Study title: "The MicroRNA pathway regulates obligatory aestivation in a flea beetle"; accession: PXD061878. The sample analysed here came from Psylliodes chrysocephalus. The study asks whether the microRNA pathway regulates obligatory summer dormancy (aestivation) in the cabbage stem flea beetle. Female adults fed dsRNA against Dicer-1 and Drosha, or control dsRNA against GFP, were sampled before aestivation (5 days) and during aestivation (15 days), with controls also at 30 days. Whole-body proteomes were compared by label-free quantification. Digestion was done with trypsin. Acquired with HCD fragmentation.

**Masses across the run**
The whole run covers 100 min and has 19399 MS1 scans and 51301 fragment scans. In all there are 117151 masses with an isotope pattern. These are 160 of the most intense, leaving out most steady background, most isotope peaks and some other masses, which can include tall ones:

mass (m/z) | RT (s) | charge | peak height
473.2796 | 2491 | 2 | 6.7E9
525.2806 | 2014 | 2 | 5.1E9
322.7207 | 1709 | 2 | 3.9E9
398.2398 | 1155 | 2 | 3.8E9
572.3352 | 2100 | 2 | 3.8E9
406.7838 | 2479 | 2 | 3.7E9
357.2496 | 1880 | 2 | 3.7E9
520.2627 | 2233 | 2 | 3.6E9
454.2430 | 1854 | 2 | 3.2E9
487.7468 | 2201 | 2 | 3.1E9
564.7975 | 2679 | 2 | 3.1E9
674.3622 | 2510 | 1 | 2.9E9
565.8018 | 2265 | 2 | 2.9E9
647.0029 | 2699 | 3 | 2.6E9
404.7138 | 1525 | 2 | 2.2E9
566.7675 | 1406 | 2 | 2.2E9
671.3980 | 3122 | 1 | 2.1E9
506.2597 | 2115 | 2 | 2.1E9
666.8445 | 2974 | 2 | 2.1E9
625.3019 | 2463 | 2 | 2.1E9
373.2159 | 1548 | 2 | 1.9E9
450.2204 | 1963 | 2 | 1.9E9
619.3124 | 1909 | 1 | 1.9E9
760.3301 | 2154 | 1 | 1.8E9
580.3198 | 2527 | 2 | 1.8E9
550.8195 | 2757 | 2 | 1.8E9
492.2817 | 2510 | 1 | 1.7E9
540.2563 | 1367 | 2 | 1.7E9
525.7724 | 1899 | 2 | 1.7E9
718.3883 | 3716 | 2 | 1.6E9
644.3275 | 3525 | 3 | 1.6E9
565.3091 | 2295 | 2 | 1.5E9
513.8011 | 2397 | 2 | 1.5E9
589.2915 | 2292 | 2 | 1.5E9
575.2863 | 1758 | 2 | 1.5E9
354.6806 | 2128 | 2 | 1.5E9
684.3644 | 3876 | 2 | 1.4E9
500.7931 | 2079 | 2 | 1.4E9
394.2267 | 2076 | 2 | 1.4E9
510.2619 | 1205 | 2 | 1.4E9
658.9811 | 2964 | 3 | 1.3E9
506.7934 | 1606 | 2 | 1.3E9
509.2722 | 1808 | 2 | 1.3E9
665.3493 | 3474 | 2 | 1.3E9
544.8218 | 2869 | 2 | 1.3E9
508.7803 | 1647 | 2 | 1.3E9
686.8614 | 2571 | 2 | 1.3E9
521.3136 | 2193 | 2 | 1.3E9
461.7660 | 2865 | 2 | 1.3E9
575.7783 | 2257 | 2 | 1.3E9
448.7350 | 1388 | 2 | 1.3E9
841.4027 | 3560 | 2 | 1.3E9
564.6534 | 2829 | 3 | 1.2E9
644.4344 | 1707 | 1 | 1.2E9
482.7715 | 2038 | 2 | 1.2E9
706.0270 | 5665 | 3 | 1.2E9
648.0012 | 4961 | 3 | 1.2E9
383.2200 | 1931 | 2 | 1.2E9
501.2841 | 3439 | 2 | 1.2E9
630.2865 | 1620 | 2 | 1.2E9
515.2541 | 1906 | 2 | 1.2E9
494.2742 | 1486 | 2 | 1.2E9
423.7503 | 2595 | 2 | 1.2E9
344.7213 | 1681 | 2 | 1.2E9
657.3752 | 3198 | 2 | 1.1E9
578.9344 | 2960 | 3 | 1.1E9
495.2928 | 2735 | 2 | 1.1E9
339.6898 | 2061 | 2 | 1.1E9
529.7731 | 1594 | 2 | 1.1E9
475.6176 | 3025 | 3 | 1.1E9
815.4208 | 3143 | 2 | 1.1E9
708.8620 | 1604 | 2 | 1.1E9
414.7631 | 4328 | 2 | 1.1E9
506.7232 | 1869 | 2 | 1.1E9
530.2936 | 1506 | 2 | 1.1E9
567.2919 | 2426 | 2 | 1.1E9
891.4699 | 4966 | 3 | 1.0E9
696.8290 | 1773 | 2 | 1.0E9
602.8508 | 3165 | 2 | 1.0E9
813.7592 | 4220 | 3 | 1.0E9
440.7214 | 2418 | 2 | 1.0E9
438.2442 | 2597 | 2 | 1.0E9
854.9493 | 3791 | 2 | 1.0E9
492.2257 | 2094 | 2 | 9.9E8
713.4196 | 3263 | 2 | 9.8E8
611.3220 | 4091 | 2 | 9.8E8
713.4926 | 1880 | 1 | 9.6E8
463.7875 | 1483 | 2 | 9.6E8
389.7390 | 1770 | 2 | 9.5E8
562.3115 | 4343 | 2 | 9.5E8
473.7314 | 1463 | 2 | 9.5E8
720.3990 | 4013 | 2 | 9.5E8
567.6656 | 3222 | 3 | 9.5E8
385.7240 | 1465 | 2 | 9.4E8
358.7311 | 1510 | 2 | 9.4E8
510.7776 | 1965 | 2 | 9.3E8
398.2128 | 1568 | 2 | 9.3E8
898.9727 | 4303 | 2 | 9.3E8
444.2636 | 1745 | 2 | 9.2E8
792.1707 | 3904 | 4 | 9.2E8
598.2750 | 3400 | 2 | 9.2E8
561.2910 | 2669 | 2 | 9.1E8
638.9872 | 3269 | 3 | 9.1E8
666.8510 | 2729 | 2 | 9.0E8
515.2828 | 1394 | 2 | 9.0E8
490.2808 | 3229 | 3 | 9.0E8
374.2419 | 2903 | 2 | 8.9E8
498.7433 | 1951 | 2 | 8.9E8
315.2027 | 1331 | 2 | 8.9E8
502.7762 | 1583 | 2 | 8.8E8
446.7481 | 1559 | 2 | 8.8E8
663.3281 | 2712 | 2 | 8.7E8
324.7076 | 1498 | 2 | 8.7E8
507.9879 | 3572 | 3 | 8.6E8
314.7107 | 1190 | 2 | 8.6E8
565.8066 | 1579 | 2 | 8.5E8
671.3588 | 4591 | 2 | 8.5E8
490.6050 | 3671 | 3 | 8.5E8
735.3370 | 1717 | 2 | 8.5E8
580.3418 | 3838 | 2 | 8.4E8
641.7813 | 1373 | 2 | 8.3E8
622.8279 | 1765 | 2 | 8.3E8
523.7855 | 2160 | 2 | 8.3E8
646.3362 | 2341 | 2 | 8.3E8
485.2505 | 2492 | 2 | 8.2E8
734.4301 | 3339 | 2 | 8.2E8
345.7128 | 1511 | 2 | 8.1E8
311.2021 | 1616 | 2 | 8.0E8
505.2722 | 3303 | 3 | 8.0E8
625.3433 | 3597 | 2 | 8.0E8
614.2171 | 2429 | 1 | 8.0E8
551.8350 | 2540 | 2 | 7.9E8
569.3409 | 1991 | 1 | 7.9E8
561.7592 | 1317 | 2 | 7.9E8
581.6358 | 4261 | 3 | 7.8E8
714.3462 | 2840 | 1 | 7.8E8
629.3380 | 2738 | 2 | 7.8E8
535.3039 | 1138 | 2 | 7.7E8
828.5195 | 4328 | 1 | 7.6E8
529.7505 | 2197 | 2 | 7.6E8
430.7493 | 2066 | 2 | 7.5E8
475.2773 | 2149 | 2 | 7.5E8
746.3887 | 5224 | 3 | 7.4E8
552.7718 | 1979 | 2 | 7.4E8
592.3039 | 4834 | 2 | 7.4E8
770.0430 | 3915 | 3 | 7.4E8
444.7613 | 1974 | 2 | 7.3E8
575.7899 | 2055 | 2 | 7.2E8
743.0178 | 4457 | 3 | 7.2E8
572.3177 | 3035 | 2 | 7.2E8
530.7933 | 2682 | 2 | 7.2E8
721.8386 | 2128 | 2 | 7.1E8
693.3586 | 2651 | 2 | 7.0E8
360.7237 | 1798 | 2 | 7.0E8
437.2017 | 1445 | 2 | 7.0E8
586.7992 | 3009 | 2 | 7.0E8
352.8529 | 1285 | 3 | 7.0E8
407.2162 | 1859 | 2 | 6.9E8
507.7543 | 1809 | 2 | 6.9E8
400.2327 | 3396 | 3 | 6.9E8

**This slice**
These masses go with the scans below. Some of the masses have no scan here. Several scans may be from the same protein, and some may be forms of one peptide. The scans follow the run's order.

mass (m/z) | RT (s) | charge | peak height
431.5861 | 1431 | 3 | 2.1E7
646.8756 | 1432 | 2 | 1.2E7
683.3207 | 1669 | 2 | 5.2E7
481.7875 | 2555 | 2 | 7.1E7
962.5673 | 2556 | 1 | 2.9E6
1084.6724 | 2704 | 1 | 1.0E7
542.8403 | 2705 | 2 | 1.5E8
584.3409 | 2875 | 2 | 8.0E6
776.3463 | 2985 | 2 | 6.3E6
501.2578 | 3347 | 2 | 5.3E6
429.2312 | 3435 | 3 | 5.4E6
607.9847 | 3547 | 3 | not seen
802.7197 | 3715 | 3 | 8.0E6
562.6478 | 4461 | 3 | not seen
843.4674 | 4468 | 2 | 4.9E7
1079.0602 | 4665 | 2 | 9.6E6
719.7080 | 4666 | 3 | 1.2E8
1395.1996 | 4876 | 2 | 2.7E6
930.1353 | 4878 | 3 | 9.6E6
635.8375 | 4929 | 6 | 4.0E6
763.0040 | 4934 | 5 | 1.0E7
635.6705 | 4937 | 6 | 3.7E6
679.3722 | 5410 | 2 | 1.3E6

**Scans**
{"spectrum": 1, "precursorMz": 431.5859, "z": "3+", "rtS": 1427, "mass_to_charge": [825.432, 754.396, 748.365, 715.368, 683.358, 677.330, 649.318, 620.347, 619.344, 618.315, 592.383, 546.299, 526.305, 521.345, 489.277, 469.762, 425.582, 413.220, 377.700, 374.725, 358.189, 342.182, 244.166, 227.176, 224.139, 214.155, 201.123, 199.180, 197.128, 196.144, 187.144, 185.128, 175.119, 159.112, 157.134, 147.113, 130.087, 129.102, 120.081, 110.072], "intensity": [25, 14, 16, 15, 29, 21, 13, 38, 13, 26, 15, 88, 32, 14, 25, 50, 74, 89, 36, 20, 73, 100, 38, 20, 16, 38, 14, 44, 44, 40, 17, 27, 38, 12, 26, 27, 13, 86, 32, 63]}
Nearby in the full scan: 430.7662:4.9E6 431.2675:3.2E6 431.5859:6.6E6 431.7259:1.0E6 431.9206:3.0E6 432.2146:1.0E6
Putative peptide: QILIAAHGNSLR (confidence 99%)
Peak assignments:
mz,ion
110.07,immonium H
157.13,IA-CO internal
175.12,y1
185.13,IA internal
199.18,IL-CO internal
201.12,SL internal
214.16,a2
224.14,b2-H2O
227.18,IL internal
342.18,y6++
377.70,y7++
413.22,y8++
425.58,prec-H2O+++
469.76,y9++
489.28,y4
521.35,b5-H2O
526.31,y10++
546.30,y5
592.38,b6-H2O
683.36,y6
754.40,y7
825.43,y8

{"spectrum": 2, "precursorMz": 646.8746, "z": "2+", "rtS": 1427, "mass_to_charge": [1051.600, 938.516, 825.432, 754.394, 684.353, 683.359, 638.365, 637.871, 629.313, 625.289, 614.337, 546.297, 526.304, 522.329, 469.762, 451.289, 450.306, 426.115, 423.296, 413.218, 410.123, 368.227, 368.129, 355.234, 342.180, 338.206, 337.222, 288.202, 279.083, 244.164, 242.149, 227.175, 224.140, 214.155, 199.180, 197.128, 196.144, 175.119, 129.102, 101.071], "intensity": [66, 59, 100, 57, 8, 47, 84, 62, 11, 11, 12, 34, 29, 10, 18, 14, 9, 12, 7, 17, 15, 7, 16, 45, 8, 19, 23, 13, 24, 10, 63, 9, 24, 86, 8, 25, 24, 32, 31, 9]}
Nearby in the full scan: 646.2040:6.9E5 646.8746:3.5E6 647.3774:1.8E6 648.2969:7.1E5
Same neutral mass as scan 1, at another charge and at about the same time. Shared peaks include scan 1's y5, y6, y6++, y7, y8, y8++, y9++ and y10++.
Putative peptide: QILIAAHGNSLR (confidence 99%)
Peak assignments:
mz,ion
101.07,a1
175.12,y1
199.18,IL-CO internal
214.16,a2
224.14,b2-H2O
227.18,IL internal
242.15,b2
288.20,y2
337.22,b3-H2O
338.21,b3-NH3
342.18,y6++
355.23,b3
413.22,y8++
450.31,b4-H2O
451.29,b4-NH3
469.76,y9++
522.33,b5-NH3
526.30,y10++
546.30,y5
637.87,prec-H2O++
638.37,prec-NH3++
683.36,y6
754.39,y7
825.43,y8
938.52,y9
1051.60,y10

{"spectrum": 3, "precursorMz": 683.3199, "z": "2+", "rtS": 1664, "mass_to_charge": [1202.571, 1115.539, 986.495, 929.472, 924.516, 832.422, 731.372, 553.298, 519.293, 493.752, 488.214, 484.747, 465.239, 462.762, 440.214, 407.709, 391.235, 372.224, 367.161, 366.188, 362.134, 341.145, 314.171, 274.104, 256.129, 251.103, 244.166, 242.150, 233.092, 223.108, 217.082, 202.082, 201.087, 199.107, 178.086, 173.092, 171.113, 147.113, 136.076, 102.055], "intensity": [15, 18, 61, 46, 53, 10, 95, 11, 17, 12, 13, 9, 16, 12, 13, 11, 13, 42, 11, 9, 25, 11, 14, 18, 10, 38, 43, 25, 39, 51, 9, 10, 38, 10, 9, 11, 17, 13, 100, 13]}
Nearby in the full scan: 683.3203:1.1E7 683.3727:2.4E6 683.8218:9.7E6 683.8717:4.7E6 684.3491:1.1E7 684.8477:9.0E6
Putative peptide: YSEGPTPDQFPK (confidence 99%)
Peak assignments:
mz,ion
102.06,immonium E
136.08,immonium Y
147.11,y1
171.11,PT-CO internal
199.11,PT internal
217.08,SE internal
223.11,a2
233.09,b2-H2O
244.17,y2
251.10,b2
256.13,GPT internal
274.10,SEG internal
341.15,PDQ internal
362.13,b3-H2O
366.19,y6++
391.24,y3
407.71,y7-H2O++
465.24,y8++
484.75,y9-H2O++
488.21,PDQF internal
493.75,y9++
519.29,y4
731.37,y6
832.42,y7
929.47,y8
986.50,y9
1115.54,y10
1202.57,y11

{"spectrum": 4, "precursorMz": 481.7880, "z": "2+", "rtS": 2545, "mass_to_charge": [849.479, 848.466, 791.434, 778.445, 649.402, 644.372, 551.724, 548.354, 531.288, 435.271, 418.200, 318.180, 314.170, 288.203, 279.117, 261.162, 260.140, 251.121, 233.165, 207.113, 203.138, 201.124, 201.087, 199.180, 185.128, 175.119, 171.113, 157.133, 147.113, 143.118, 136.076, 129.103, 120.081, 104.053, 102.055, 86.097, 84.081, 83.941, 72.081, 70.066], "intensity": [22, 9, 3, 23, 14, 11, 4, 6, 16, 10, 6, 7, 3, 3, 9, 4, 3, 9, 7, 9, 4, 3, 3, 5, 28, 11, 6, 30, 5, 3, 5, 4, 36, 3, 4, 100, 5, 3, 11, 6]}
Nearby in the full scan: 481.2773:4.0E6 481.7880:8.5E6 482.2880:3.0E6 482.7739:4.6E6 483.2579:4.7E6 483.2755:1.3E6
Putative peptide: IAETIFLR (confidence 99%)
Peak assignments:
mz,ion
86.10,immonium L/I
102.06,immonium E
120.08,immonium F
157.13,a2
175.12,y1
185.13,b2
201.09,AE internal
233.17,IF-CO internal
261.16,IF internal
288.20,y2
314.17,b3
435.27,y3
548.35,y4
649.40,y5
778.45,y6
849.48,y7

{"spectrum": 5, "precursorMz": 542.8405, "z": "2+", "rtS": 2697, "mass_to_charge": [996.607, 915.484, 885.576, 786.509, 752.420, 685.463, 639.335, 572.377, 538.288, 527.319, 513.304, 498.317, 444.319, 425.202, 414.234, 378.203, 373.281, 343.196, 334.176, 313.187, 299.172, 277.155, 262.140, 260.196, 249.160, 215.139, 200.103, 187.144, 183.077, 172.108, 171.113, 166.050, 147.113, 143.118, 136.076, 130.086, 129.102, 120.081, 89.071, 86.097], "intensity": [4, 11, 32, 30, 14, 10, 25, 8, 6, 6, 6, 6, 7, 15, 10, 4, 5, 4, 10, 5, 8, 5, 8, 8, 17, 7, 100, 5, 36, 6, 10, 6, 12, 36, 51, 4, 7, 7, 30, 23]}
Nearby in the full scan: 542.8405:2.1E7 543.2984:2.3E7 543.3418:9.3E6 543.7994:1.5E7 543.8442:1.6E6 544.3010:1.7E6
Putative peptide: AQVTLQAILK (confidence 99%)
Peak assignments:
mz,ion
86.10,immonium L/I
129.10,y1-H2O
130.09,y1-NH3
147.11,y1
172.11,a2
183.08,b2-NH3
187.14,TL-CO internal
200.10,b2
215.14,TL internal
260.20,y2
299.17,b3
313.19,LQA internal
343.20,TLQ internal
373.28,y3
414.23,TLQA internal
444.32,y4
498.32,y9-H2O++
513.30,b5
572.38,y5
685.46,y6
786.51,y7
885.58,y8
996.61,y9-NH3
Probably mixed in: GLYITIYDK [z=2] - b2 171.11, y2 262.14, b3 334.18, y3 425.20, y4 538.29, y5 639.34, y6 752.42, y7 915.48

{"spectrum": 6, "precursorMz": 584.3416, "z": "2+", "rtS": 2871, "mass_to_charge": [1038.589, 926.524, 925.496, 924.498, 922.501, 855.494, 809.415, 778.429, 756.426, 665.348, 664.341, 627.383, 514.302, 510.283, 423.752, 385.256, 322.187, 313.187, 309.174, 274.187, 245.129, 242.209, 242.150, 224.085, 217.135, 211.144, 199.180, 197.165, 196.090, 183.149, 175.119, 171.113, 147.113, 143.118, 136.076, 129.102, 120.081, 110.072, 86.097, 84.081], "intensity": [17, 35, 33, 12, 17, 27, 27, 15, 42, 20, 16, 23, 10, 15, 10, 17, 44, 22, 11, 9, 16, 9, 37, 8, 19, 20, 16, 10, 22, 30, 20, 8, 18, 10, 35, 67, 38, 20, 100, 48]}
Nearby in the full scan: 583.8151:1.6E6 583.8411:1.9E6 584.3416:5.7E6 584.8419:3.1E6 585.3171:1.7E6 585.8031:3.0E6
Putative peptide: AGIAVEIEPLR (confidence 99%)
Peak assignments:
mz,ion
86.10,immonium L/I
175.12,y1
242.15,b3
313.19,b4
385.26,y3
514.30,y4
627.38,y5
756.43,y6
855.49,y7
926.52,y8

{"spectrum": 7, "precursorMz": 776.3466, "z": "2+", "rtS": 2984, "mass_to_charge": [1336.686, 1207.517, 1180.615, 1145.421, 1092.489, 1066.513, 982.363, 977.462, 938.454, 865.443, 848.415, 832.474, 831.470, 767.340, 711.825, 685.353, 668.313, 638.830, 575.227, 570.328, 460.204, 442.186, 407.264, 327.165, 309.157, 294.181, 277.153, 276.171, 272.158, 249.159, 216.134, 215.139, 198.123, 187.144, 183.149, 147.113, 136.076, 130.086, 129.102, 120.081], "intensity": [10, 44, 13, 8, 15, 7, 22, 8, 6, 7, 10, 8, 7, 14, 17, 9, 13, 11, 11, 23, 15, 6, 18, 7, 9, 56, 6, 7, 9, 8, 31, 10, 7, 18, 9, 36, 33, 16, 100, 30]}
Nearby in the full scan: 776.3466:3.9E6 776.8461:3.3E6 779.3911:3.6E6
Putative peptide: (ac)-SSKDDEYDYLFK (confidence 99%)
Peak assignments:
mz,ion
120.08,immonium F
129.10,y1-H2O
130.09,y1-NH3
136.08,immonium Y
147.11,y1
198.12,SK-H2O internal
216.13,SK internal
276.17,y2-H2O
277.15,y2-NH3
294.18,y2
327.17,b3-H2O
407.26,y3
460.20,b4
570.33,y4
575.23,b5
668.31,y10++
685.35,y5
711.83,y11++
767.34,prec-H2O++
848.42,y6
977.46,y7
982.36,b8
1092.49,y8
1145.42,b9
1207.52,y9

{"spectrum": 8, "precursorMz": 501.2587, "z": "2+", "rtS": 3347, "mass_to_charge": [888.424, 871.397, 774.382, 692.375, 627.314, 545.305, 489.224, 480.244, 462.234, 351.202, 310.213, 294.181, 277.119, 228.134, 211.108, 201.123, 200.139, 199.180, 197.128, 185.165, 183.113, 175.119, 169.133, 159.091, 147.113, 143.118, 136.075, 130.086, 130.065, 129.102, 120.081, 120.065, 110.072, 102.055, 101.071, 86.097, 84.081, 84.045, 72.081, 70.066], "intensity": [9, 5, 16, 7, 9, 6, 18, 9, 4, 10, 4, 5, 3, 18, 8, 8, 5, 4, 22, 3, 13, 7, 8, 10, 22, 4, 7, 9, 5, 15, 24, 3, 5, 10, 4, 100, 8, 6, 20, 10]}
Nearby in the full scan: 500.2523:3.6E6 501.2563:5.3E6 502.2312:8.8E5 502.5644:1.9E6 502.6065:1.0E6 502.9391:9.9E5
Putative peptide: LNFFEGFK (confidence 99%)
Peak assignments:
mz,ion
84.05,immonium E-H2O
84.08,immonium K-NH3
86.10,immonium L/I
102.06,immonium E
120.08,immonium F
129.10,y1-H2O
130.09,y1-NH3
147.11,y1
200.14,a2
211.11,b2-NH3
228.13,b2
277.12,FE internal
294.18,y2
351.20,y3
462.23,y4-H2O
480.24,y4
627.31,y5
774.38,y6
871.40,y7-NH3
888.42,y7

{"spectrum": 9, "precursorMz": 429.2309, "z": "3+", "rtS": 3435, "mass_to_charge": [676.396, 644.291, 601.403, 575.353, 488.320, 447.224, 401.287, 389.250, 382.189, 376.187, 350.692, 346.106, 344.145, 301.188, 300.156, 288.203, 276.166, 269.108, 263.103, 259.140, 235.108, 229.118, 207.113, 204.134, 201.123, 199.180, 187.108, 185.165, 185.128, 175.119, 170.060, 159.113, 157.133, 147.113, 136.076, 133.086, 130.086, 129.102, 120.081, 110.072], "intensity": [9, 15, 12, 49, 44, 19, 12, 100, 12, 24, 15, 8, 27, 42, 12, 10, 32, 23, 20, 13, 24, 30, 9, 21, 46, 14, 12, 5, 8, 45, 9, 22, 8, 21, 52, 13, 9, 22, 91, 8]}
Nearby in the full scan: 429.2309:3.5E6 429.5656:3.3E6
Putative peptide: FDIAYTSVLTR (confidence 99%)
Peak assignments:
mz,ion
120.08,immonium F
136.08,immonium Y
157.13,IA-CO internal
159.11,SV-CO internal
175.12,y1
185.13,IA internal
187.11,SV internal
201.12,DI-CO internal
229.12,DI internal
235.11,a2
259.14,y2-NH3
263.10,b2
276.17,y2
300.16,DIA internal
376.19,b3
389.25,y3
447.22,b4
488.32,y4
575.35,y5
676.40,y6

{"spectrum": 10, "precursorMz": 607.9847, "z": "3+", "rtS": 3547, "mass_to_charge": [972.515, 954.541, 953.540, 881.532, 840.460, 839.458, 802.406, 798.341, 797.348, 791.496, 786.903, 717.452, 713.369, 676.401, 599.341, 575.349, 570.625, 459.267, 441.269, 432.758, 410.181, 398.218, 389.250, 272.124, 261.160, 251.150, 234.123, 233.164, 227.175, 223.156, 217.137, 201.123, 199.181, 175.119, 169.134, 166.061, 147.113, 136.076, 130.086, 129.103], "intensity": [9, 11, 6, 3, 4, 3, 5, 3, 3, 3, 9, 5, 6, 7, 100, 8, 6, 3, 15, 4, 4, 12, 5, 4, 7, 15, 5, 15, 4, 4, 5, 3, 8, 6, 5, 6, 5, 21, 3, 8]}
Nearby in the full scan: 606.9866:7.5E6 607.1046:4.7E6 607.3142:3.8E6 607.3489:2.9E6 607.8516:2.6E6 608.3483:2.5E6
Putative peptide: DAGYKFDIAYTSVLTR via the M+2 peak (confidence 85%); another sequence or form (confidence 15%)
Peak assignments:
mz,ion
136.08,immonium Y
175.12,y1
389.25,y3
575.35,y5
676.40,y6
797.35,b7
839.46,y7
840.46,y7 13C

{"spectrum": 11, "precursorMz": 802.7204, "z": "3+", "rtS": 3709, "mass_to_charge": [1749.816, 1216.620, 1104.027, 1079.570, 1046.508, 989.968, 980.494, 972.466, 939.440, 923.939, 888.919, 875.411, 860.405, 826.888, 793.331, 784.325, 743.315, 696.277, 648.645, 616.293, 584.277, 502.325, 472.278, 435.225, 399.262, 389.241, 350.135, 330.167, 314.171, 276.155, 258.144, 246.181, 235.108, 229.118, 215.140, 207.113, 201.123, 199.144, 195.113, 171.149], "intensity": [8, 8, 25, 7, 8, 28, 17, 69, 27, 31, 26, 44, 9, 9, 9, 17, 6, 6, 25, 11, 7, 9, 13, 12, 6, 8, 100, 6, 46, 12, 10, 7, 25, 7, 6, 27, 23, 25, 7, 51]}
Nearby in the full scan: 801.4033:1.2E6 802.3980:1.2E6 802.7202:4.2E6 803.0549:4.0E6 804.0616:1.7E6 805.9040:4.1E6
Putative peptide: SFDIPPPPMEADHAYYDTIVK (confidence 90%)
Peak assignments:
mz,ion
195.11,PP internal
201.12,DI-CO internal
207.11,a2
215.14,TI internal
229.12,DI internal
235.11,b2
246.18,y2
330.17,DTI internal
350.14,b3
826.89,y14++
875.41,y15++
923.94,y16++
972.47,y17++
1749.82,y15

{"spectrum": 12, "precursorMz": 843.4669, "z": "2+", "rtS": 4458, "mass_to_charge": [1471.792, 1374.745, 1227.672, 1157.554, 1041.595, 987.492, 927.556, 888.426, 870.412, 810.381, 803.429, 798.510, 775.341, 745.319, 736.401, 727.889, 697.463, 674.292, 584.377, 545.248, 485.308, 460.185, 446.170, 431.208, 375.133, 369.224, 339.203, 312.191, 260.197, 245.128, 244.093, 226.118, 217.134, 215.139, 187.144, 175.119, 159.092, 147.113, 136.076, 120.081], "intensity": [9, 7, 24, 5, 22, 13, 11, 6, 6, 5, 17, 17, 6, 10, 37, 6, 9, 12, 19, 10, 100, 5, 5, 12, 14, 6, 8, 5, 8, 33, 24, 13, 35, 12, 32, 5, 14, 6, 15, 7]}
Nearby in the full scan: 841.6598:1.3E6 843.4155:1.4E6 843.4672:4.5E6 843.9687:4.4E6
Putative peptide: TLPFWNETIVPQIK (confidence 99%)
Peak assignments:
mz,ion
120.08,immonium F
147.11,y1
159.09,immonium W
187.14,a2
215.14,b2
217.13,PF-CO internal
226.12,PQ internal
244.09,NE internal
245.13,PF internal
260.20,y2
312.19,b3
339.20,PQI internal
431.21,PFW internal
485.31,y4
545.25,PFWN internal
584.38,y5
674.29,PFWNE internal
697.46,y6
727.89,y12-NH3++
736.40,y12++
775.34,PFWNET internal
798.51,y7
870.41,b7-H2O
888.43,b7
927.56,y8
1041.60,y9
1227.67,y10
1374.75,y11
1471.79,y12

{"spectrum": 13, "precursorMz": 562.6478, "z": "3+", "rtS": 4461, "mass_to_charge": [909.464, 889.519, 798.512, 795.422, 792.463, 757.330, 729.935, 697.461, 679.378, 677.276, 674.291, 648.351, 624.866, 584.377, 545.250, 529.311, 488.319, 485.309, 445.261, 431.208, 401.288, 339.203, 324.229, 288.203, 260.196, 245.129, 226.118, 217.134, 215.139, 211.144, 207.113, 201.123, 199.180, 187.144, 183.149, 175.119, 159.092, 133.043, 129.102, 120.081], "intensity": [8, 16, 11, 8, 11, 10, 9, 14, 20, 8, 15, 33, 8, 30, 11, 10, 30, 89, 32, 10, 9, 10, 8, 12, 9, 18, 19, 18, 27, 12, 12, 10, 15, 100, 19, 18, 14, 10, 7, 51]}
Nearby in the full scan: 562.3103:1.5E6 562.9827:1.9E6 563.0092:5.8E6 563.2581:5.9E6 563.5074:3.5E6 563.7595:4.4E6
Same neutral mass as scan 12, in a different charge state and at about the same time. Shared peaks include scan 12's b2, y2, y4, y5, y6 and y7.
Putative peptide: TLPFWNETIVPQIK (confidence 90%)
Peak assignments:
mz,ion
120.08,immonium F
129.10,y1-H2O
159.09,immonium W
183.15,LP-CO internal
187.14,a2
211.14,LP internal
215.14,b2
217.13,PF-CO internal
226.12,PQ internal
245.13,PF internal
260.20,y2
339.20,PQI internal
431.21,PFW internal
485.31,y4
545.25,PFWN internal
584.38,y5
674.29,PFWNE internal
697.46,y6
798.51,y7

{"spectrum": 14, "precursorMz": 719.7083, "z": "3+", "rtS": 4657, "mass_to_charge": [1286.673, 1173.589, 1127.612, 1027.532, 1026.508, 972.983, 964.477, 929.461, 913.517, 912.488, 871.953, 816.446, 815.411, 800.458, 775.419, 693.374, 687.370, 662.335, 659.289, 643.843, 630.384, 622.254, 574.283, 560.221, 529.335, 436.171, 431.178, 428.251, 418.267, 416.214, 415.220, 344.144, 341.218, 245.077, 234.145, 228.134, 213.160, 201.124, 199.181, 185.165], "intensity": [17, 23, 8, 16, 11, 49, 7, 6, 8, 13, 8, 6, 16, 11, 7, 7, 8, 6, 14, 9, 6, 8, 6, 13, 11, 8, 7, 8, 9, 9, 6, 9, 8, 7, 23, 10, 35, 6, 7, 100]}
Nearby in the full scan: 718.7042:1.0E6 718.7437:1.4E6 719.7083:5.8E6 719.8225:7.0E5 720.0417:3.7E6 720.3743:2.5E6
Putative peptide: LVSDIDEVIFNHLEDAISK (confidence 99%)
Peak assignments:
mz,ion
185.17,a2
201.12,y4-NH3++
213.16,b2
234.15,y2
245.08,DE internal
344.14,DID internal
415.22,b4
418.27,y4
431.18,SDID internal
643.84,y11++
662.34,y6
693.37,y12++
775.42,y7
815.41,y14++
871.95,y15++
912.49,y8
929.46,y16++
964.48,y17-NH3++
972.98,y17++
1173.59,y10
1286.67,y11

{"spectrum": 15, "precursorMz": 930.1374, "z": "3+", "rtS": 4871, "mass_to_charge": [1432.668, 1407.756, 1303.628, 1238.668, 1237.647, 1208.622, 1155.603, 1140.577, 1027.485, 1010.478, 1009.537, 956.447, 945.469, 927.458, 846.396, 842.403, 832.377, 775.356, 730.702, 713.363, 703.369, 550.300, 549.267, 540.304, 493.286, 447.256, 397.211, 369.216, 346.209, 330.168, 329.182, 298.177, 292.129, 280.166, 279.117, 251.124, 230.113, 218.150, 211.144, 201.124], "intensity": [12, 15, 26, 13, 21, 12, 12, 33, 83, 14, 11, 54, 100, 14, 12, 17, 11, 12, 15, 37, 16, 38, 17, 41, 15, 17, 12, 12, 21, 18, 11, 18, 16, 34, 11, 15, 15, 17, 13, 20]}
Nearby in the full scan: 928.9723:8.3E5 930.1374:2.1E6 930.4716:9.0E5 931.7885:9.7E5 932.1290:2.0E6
Putative peptide: VAYQSPEGIPISLEYIANEYGFQAK via the M+1 peak (confidence 99%)
Peak assignments:
mz,ion
201.12,y2-NH3
211.14,IP internal
218.15,y2
280.17,PIS-H2O internal
292.13,YQ internal
298.18,PIS internal
329.18,y3-NH3
330.17,SLE internal
346.21,y3
397.21,PEGI internal
493.29,y4
540.30,PISLE internal
549.27,b5
550.30,y5
703.37,PISLEY internal
713.36,y6
775.36,b7
832.38,b8
842.40,y7
927.46,b9-H2O
945.47,b9
956.45,y8
1027.49,y9
1140.58,y10
1155.60,b11
1303.63,y11
1432.67,y12

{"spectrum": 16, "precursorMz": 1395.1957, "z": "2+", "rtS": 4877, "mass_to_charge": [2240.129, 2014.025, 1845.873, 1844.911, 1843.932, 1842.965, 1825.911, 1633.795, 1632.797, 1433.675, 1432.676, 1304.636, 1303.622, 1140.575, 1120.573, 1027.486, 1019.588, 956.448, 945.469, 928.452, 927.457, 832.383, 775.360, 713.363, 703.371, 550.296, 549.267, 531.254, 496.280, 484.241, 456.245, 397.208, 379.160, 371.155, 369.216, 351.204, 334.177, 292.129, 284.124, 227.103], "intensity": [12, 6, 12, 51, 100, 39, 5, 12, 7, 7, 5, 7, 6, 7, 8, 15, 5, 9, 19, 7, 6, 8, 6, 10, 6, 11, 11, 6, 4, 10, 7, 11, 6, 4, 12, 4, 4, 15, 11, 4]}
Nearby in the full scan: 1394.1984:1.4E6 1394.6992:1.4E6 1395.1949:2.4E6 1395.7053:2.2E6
Putative peptide: VAYQSPEGIPISLEYIANEYGFQAK via the M+2 peak (confidence 95%)
Peak assignments:
mz,ion
284.12,PEG internal
334.18,b3
371.16,SPEG internal
379.16,YQS internal
397.21,PEGI internal
531.25,b5-H2O
549.27,b5
550.30,y5
703.37,PISLEY internal
713.36,y6
775.36,b7
832.38,b8
927.46,b9-H2O
945.47,b9
956.45,y8
1027.49,y9
1140.58,y10
1303.62,y11
1304.64,y11 13C
1432.68,y12
1433.68,y12 13C
1632.80,y14
1633.80,y14 13C
1825.91,y16-NH3

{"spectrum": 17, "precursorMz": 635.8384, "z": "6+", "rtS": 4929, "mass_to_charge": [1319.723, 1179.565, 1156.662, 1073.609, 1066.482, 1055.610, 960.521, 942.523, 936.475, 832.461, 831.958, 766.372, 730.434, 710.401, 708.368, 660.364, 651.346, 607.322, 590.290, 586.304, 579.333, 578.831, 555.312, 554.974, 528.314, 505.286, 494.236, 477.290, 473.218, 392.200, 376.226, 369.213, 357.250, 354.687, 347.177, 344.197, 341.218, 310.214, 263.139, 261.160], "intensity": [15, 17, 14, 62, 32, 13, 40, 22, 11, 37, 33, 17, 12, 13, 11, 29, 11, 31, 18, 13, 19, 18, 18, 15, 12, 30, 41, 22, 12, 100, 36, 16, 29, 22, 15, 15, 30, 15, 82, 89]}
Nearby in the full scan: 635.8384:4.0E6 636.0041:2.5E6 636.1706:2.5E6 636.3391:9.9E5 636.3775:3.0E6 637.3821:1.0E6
Putative peptide: HLDQLTDDQIMQLNLPTGIPFVYTLDDNLKPIK via the M+1 peak (confidence 85%); another sequence or form (confidence 15%)
Peak assignments:
mz,ion
341.22,LNL internal
344.20,PFV internal
354.69,b6++
357.25,y3
369.21,LPTG internal
494.24,b4
528.31,y9++
554.97,y14+++
555.31,y14+++ 13C
578.83,y10++
579.33,y10++ 13C
590.29,b10++
607.32,b5
660.36,y11++
708.37,b6
831.96,y14++
832.46,y14++ 13C
942.52,y8
1055.61,y9
1066.48,b9
1156.66,y10
1179.57,b10
1319.72,y11

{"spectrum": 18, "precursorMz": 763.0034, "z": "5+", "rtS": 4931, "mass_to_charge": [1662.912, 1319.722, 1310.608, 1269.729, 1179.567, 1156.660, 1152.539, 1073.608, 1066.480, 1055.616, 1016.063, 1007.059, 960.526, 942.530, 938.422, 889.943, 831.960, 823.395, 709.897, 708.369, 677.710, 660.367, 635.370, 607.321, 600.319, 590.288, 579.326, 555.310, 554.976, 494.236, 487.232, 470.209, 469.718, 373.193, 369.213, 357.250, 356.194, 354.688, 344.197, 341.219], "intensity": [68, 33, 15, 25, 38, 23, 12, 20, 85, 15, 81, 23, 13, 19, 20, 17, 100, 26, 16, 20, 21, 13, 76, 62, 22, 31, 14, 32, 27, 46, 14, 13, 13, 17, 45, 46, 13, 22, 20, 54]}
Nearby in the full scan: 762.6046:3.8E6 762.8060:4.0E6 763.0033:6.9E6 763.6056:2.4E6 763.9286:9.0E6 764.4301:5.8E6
Putative peptide: HLDQLTDDQIMQLNLPTGIPFVYTLDDNLKPIK via the M+2 peak (confidence 98%)
Peak assignments:
mz,ion
341.22,LNL internal
344.20,PFV internal
354.69,b6++
356.19,QLN internal
357.25,y3
369.21,LPTG internal
373.19,QIM internal
469.72,b8++
487.23,MQLN internal
494.24,b4
554.98,y14+++
555.31,y14+++ 13C
579.33,a5
590.29,b10++
607.32,b5
660.37,y11++
677.71,y18+++
708.37,b6
709.90,y12++
823.40,b7
831.96,y14++
889.94,b15++
938.42,b8
942.53,y8
1007.06,y18-H2O++
1016.06,y18++
1055.62,y9
1066.48,b9
1156.66,y10
1179.57,b10
1310.61,b11
1319.72,y11
1662.91,y14

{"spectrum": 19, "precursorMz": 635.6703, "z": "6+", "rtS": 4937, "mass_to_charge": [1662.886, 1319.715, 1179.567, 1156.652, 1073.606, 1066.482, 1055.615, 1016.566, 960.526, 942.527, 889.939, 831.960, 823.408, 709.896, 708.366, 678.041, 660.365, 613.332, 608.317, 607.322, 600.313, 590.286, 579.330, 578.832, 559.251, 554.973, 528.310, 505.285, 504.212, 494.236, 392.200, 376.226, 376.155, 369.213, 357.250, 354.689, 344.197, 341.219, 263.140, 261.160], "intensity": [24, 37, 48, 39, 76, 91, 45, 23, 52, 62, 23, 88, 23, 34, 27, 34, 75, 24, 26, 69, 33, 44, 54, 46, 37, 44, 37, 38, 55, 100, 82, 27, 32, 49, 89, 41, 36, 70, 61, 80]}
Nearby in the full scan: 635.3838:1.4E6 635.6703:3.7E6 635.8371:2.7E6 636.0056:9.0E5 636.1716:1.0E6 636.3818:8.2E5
Putative peptide: HLDQLTDDQIMQLNLPTGIPFVYTLDDNLKPIK (confidence 90%)
Peak assignments:
mz,ion
263.14,VY internal
341.22,LNL internal
344.20,PFV internal
354.69,b6++
357.25,y3
369.21,LPTG internal
494.24,b4
528.31,y9++
554.97,y14+++
578.83,y10++
579.33,a5
590.29,b10++
607.32,b5
613.33,PTGIPF internal
660.37,y11++
708.37,b6
709.90,y12++
823.41,b7
831.96,y14++
889.94,b15++
942.53,y8
1055.62,y9
1066.48,b9
1156.65,y10
1179.57,b10
1319.72,y11
1662.89,y14

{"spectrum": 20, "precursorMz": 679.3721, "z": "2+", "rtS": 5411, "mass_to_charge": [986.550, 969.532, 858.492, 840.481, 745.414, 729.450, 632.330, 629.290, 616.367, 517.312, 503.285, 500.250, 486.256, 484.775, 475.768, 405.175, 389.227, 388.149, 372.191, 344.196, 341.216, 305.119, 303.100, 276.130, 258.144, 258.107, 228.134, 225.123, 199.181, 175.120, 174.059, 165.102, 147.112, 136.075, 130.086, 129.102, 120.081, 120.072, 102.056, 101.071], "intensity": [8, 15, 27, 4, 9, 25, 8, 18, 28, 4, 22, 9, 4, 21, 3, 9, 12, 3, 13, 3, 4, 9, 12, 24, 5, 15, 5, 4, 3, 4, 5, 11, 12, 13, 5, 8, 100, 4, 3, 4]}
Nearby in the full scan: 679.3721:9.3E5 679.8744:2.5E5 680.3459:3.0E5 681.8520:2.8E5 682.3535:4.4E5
Putative peptide: (pyro)-QLFQELLNLEK (confidence 99%)
Peak assignments:
mz,ion
101.07,immonium Q
102.06,immonium E
120.08,immonium F
129.10,y1-H2O
130.09,y1-NH3
147.11,y1
225.12,b2
228.13,LN internal
258.11,QE internal
258.14,y2-H2O
341.22,LLN internal
344.20,a3
372.19,b3
405.18,FQE internal
484.78,y8-H2O++
486.26,y4-NH3
500.25,b4
503.29,y4
616.37,y5
629.29,b5
729.45,y6
840.48,y7-H2O
858.49,y7
969.53,y8-NH3
986.55,y8

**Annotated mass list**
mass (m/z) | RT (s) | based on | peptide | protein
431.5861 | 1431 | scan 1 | QILIAAHGNSLR | Phosphoglycerate mutase (A0A9P0CMQ4)
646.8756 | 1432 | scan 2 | QILIAAHGNSLR | Phosphoglycerate mutase (A0A9P0CMQ4)
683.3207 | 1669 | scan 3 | YSEGPTPDQFPK | Phosphoglycerate mutase (A0A9P0CMQ4)
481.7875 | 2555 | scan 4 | IAETIFLR | Uncharacterized protein (A0A9P0G8M6)
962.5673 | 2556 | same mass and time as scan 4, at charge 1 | IAETIFLR | Uncharacterized protein (A0A9P0G8M6)
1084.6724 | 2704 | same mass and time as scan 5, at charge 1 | AQVTLQAILK | Phosphoglycerate mutase (A0A9P0CMQ4)
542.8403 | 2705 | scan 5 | AQVTLQAILK | Phosphoglycerate mutase (A0A9P0CMQ4)
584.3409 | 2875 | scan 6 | AGIAVEIEPLR | Triple functional domain protein (A0A9P0G7D9)
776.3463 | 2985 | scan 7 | (ac)-SSKDDEYDYLFK | Ras-related protein Rab-11A (A0A9P0CXD7)
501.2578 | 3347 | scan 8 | LNFFEGFK | Triple functional domain protein (A0A9P0G7D9)
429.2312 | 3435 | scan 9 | FDIAYTSVLTR | Phosphoglycerate mutase (A0A9P0CMQ4)
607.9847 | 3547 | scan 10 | DAGYKFDIAYTSVLTR via the M+2 peak | Phosphoglycerate mutase (A0A9P0CMQ4)
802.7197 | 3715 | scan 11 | SFDIPPPPMEADHAYYDTIVK | Phosphoglycerate mutase (A0A9P0CMQ4)
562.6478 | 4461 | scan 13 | TLPFWNETIVPQIK | Phosphoglycerate mutase (A0A9P0CMQ4)
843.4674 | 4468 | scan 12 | TLPFWNETIVPQIK | Phosphoglycerate mutase (A0A9P0CMQ4)
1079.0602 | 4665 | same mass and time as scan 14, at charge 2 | LVSDIDEVIFNHLEDAISK | Uncharacterized protein (A0A9P0G8M6)
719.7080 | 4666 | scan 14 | LVSDIDEVIFNHLEDAISK | Uncharacterized protein (A0A9P0G8M6)
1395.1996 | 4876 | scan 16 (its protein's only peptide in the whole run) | VAYQSPEGIPISLEYIANEYGFQAK via the M+2 peak | Uncharacterized protein (A0A9P0G5H0) (rests on one peptide)
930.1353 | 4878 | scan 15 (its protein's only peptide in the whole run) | VAYQSPEGIPISLEYIANEYGFQAK via the M+1 peak | Uncharacterized protein (A0A9P0G5H0) (rests on one peptide)
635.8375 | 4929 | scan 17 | HLDQLTDDQIMQLNLPTGIPFVYTLDDNLKPIK via the M+1 peak | Phosphoglycerate mutase (A0A9P0CMQ4)
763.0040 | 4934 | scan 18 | HLDQLTDDQIMQLNLPTGIPFVYTLDDNLKPIK via the M+2 peak | Phosphoglycerate mutase (A0A9P0CMQ4)
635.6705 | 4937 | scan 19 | HLDQLTDDQIMQLNLPTGIPFVYTLDDNLKPIK | Phosphoglycerate mutase (A0A9P0CMQ4)
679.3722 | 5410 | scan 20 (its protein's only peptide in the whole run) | (pyro)-QLFQELLNLEK | GTP-binding protein Di-Ras2 (A0A9P0GGF6) (rests on one peptide)

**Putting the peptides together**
- Scans 1, 2, 3, 5, 9, 10, 11, 12, 13, 17, 18 and 19: 8 peptides of Phosphoglycerate mutase (PSYICH_LOCUS4495, A0A9P0CMQ4). These scans cover residues 80-105, 151-171, 175-186, 197-210, 214-225 and 230-262 of its 287 residues.
- Scans 4 and 14: 2 peptides of Uncharacterized protein (PSYICH_LOCUS6832, A0A9P0G8M6). These scans cover residues 44-51 and 86-104 of its 152 residues.
- Scans 6 and 8: 2 peptides of Triple functional domain protein (PSYICH_LOCUS172, A0A9P0G7D9). These scans cover residues 227-237 and 464-471 of its 1088 residues.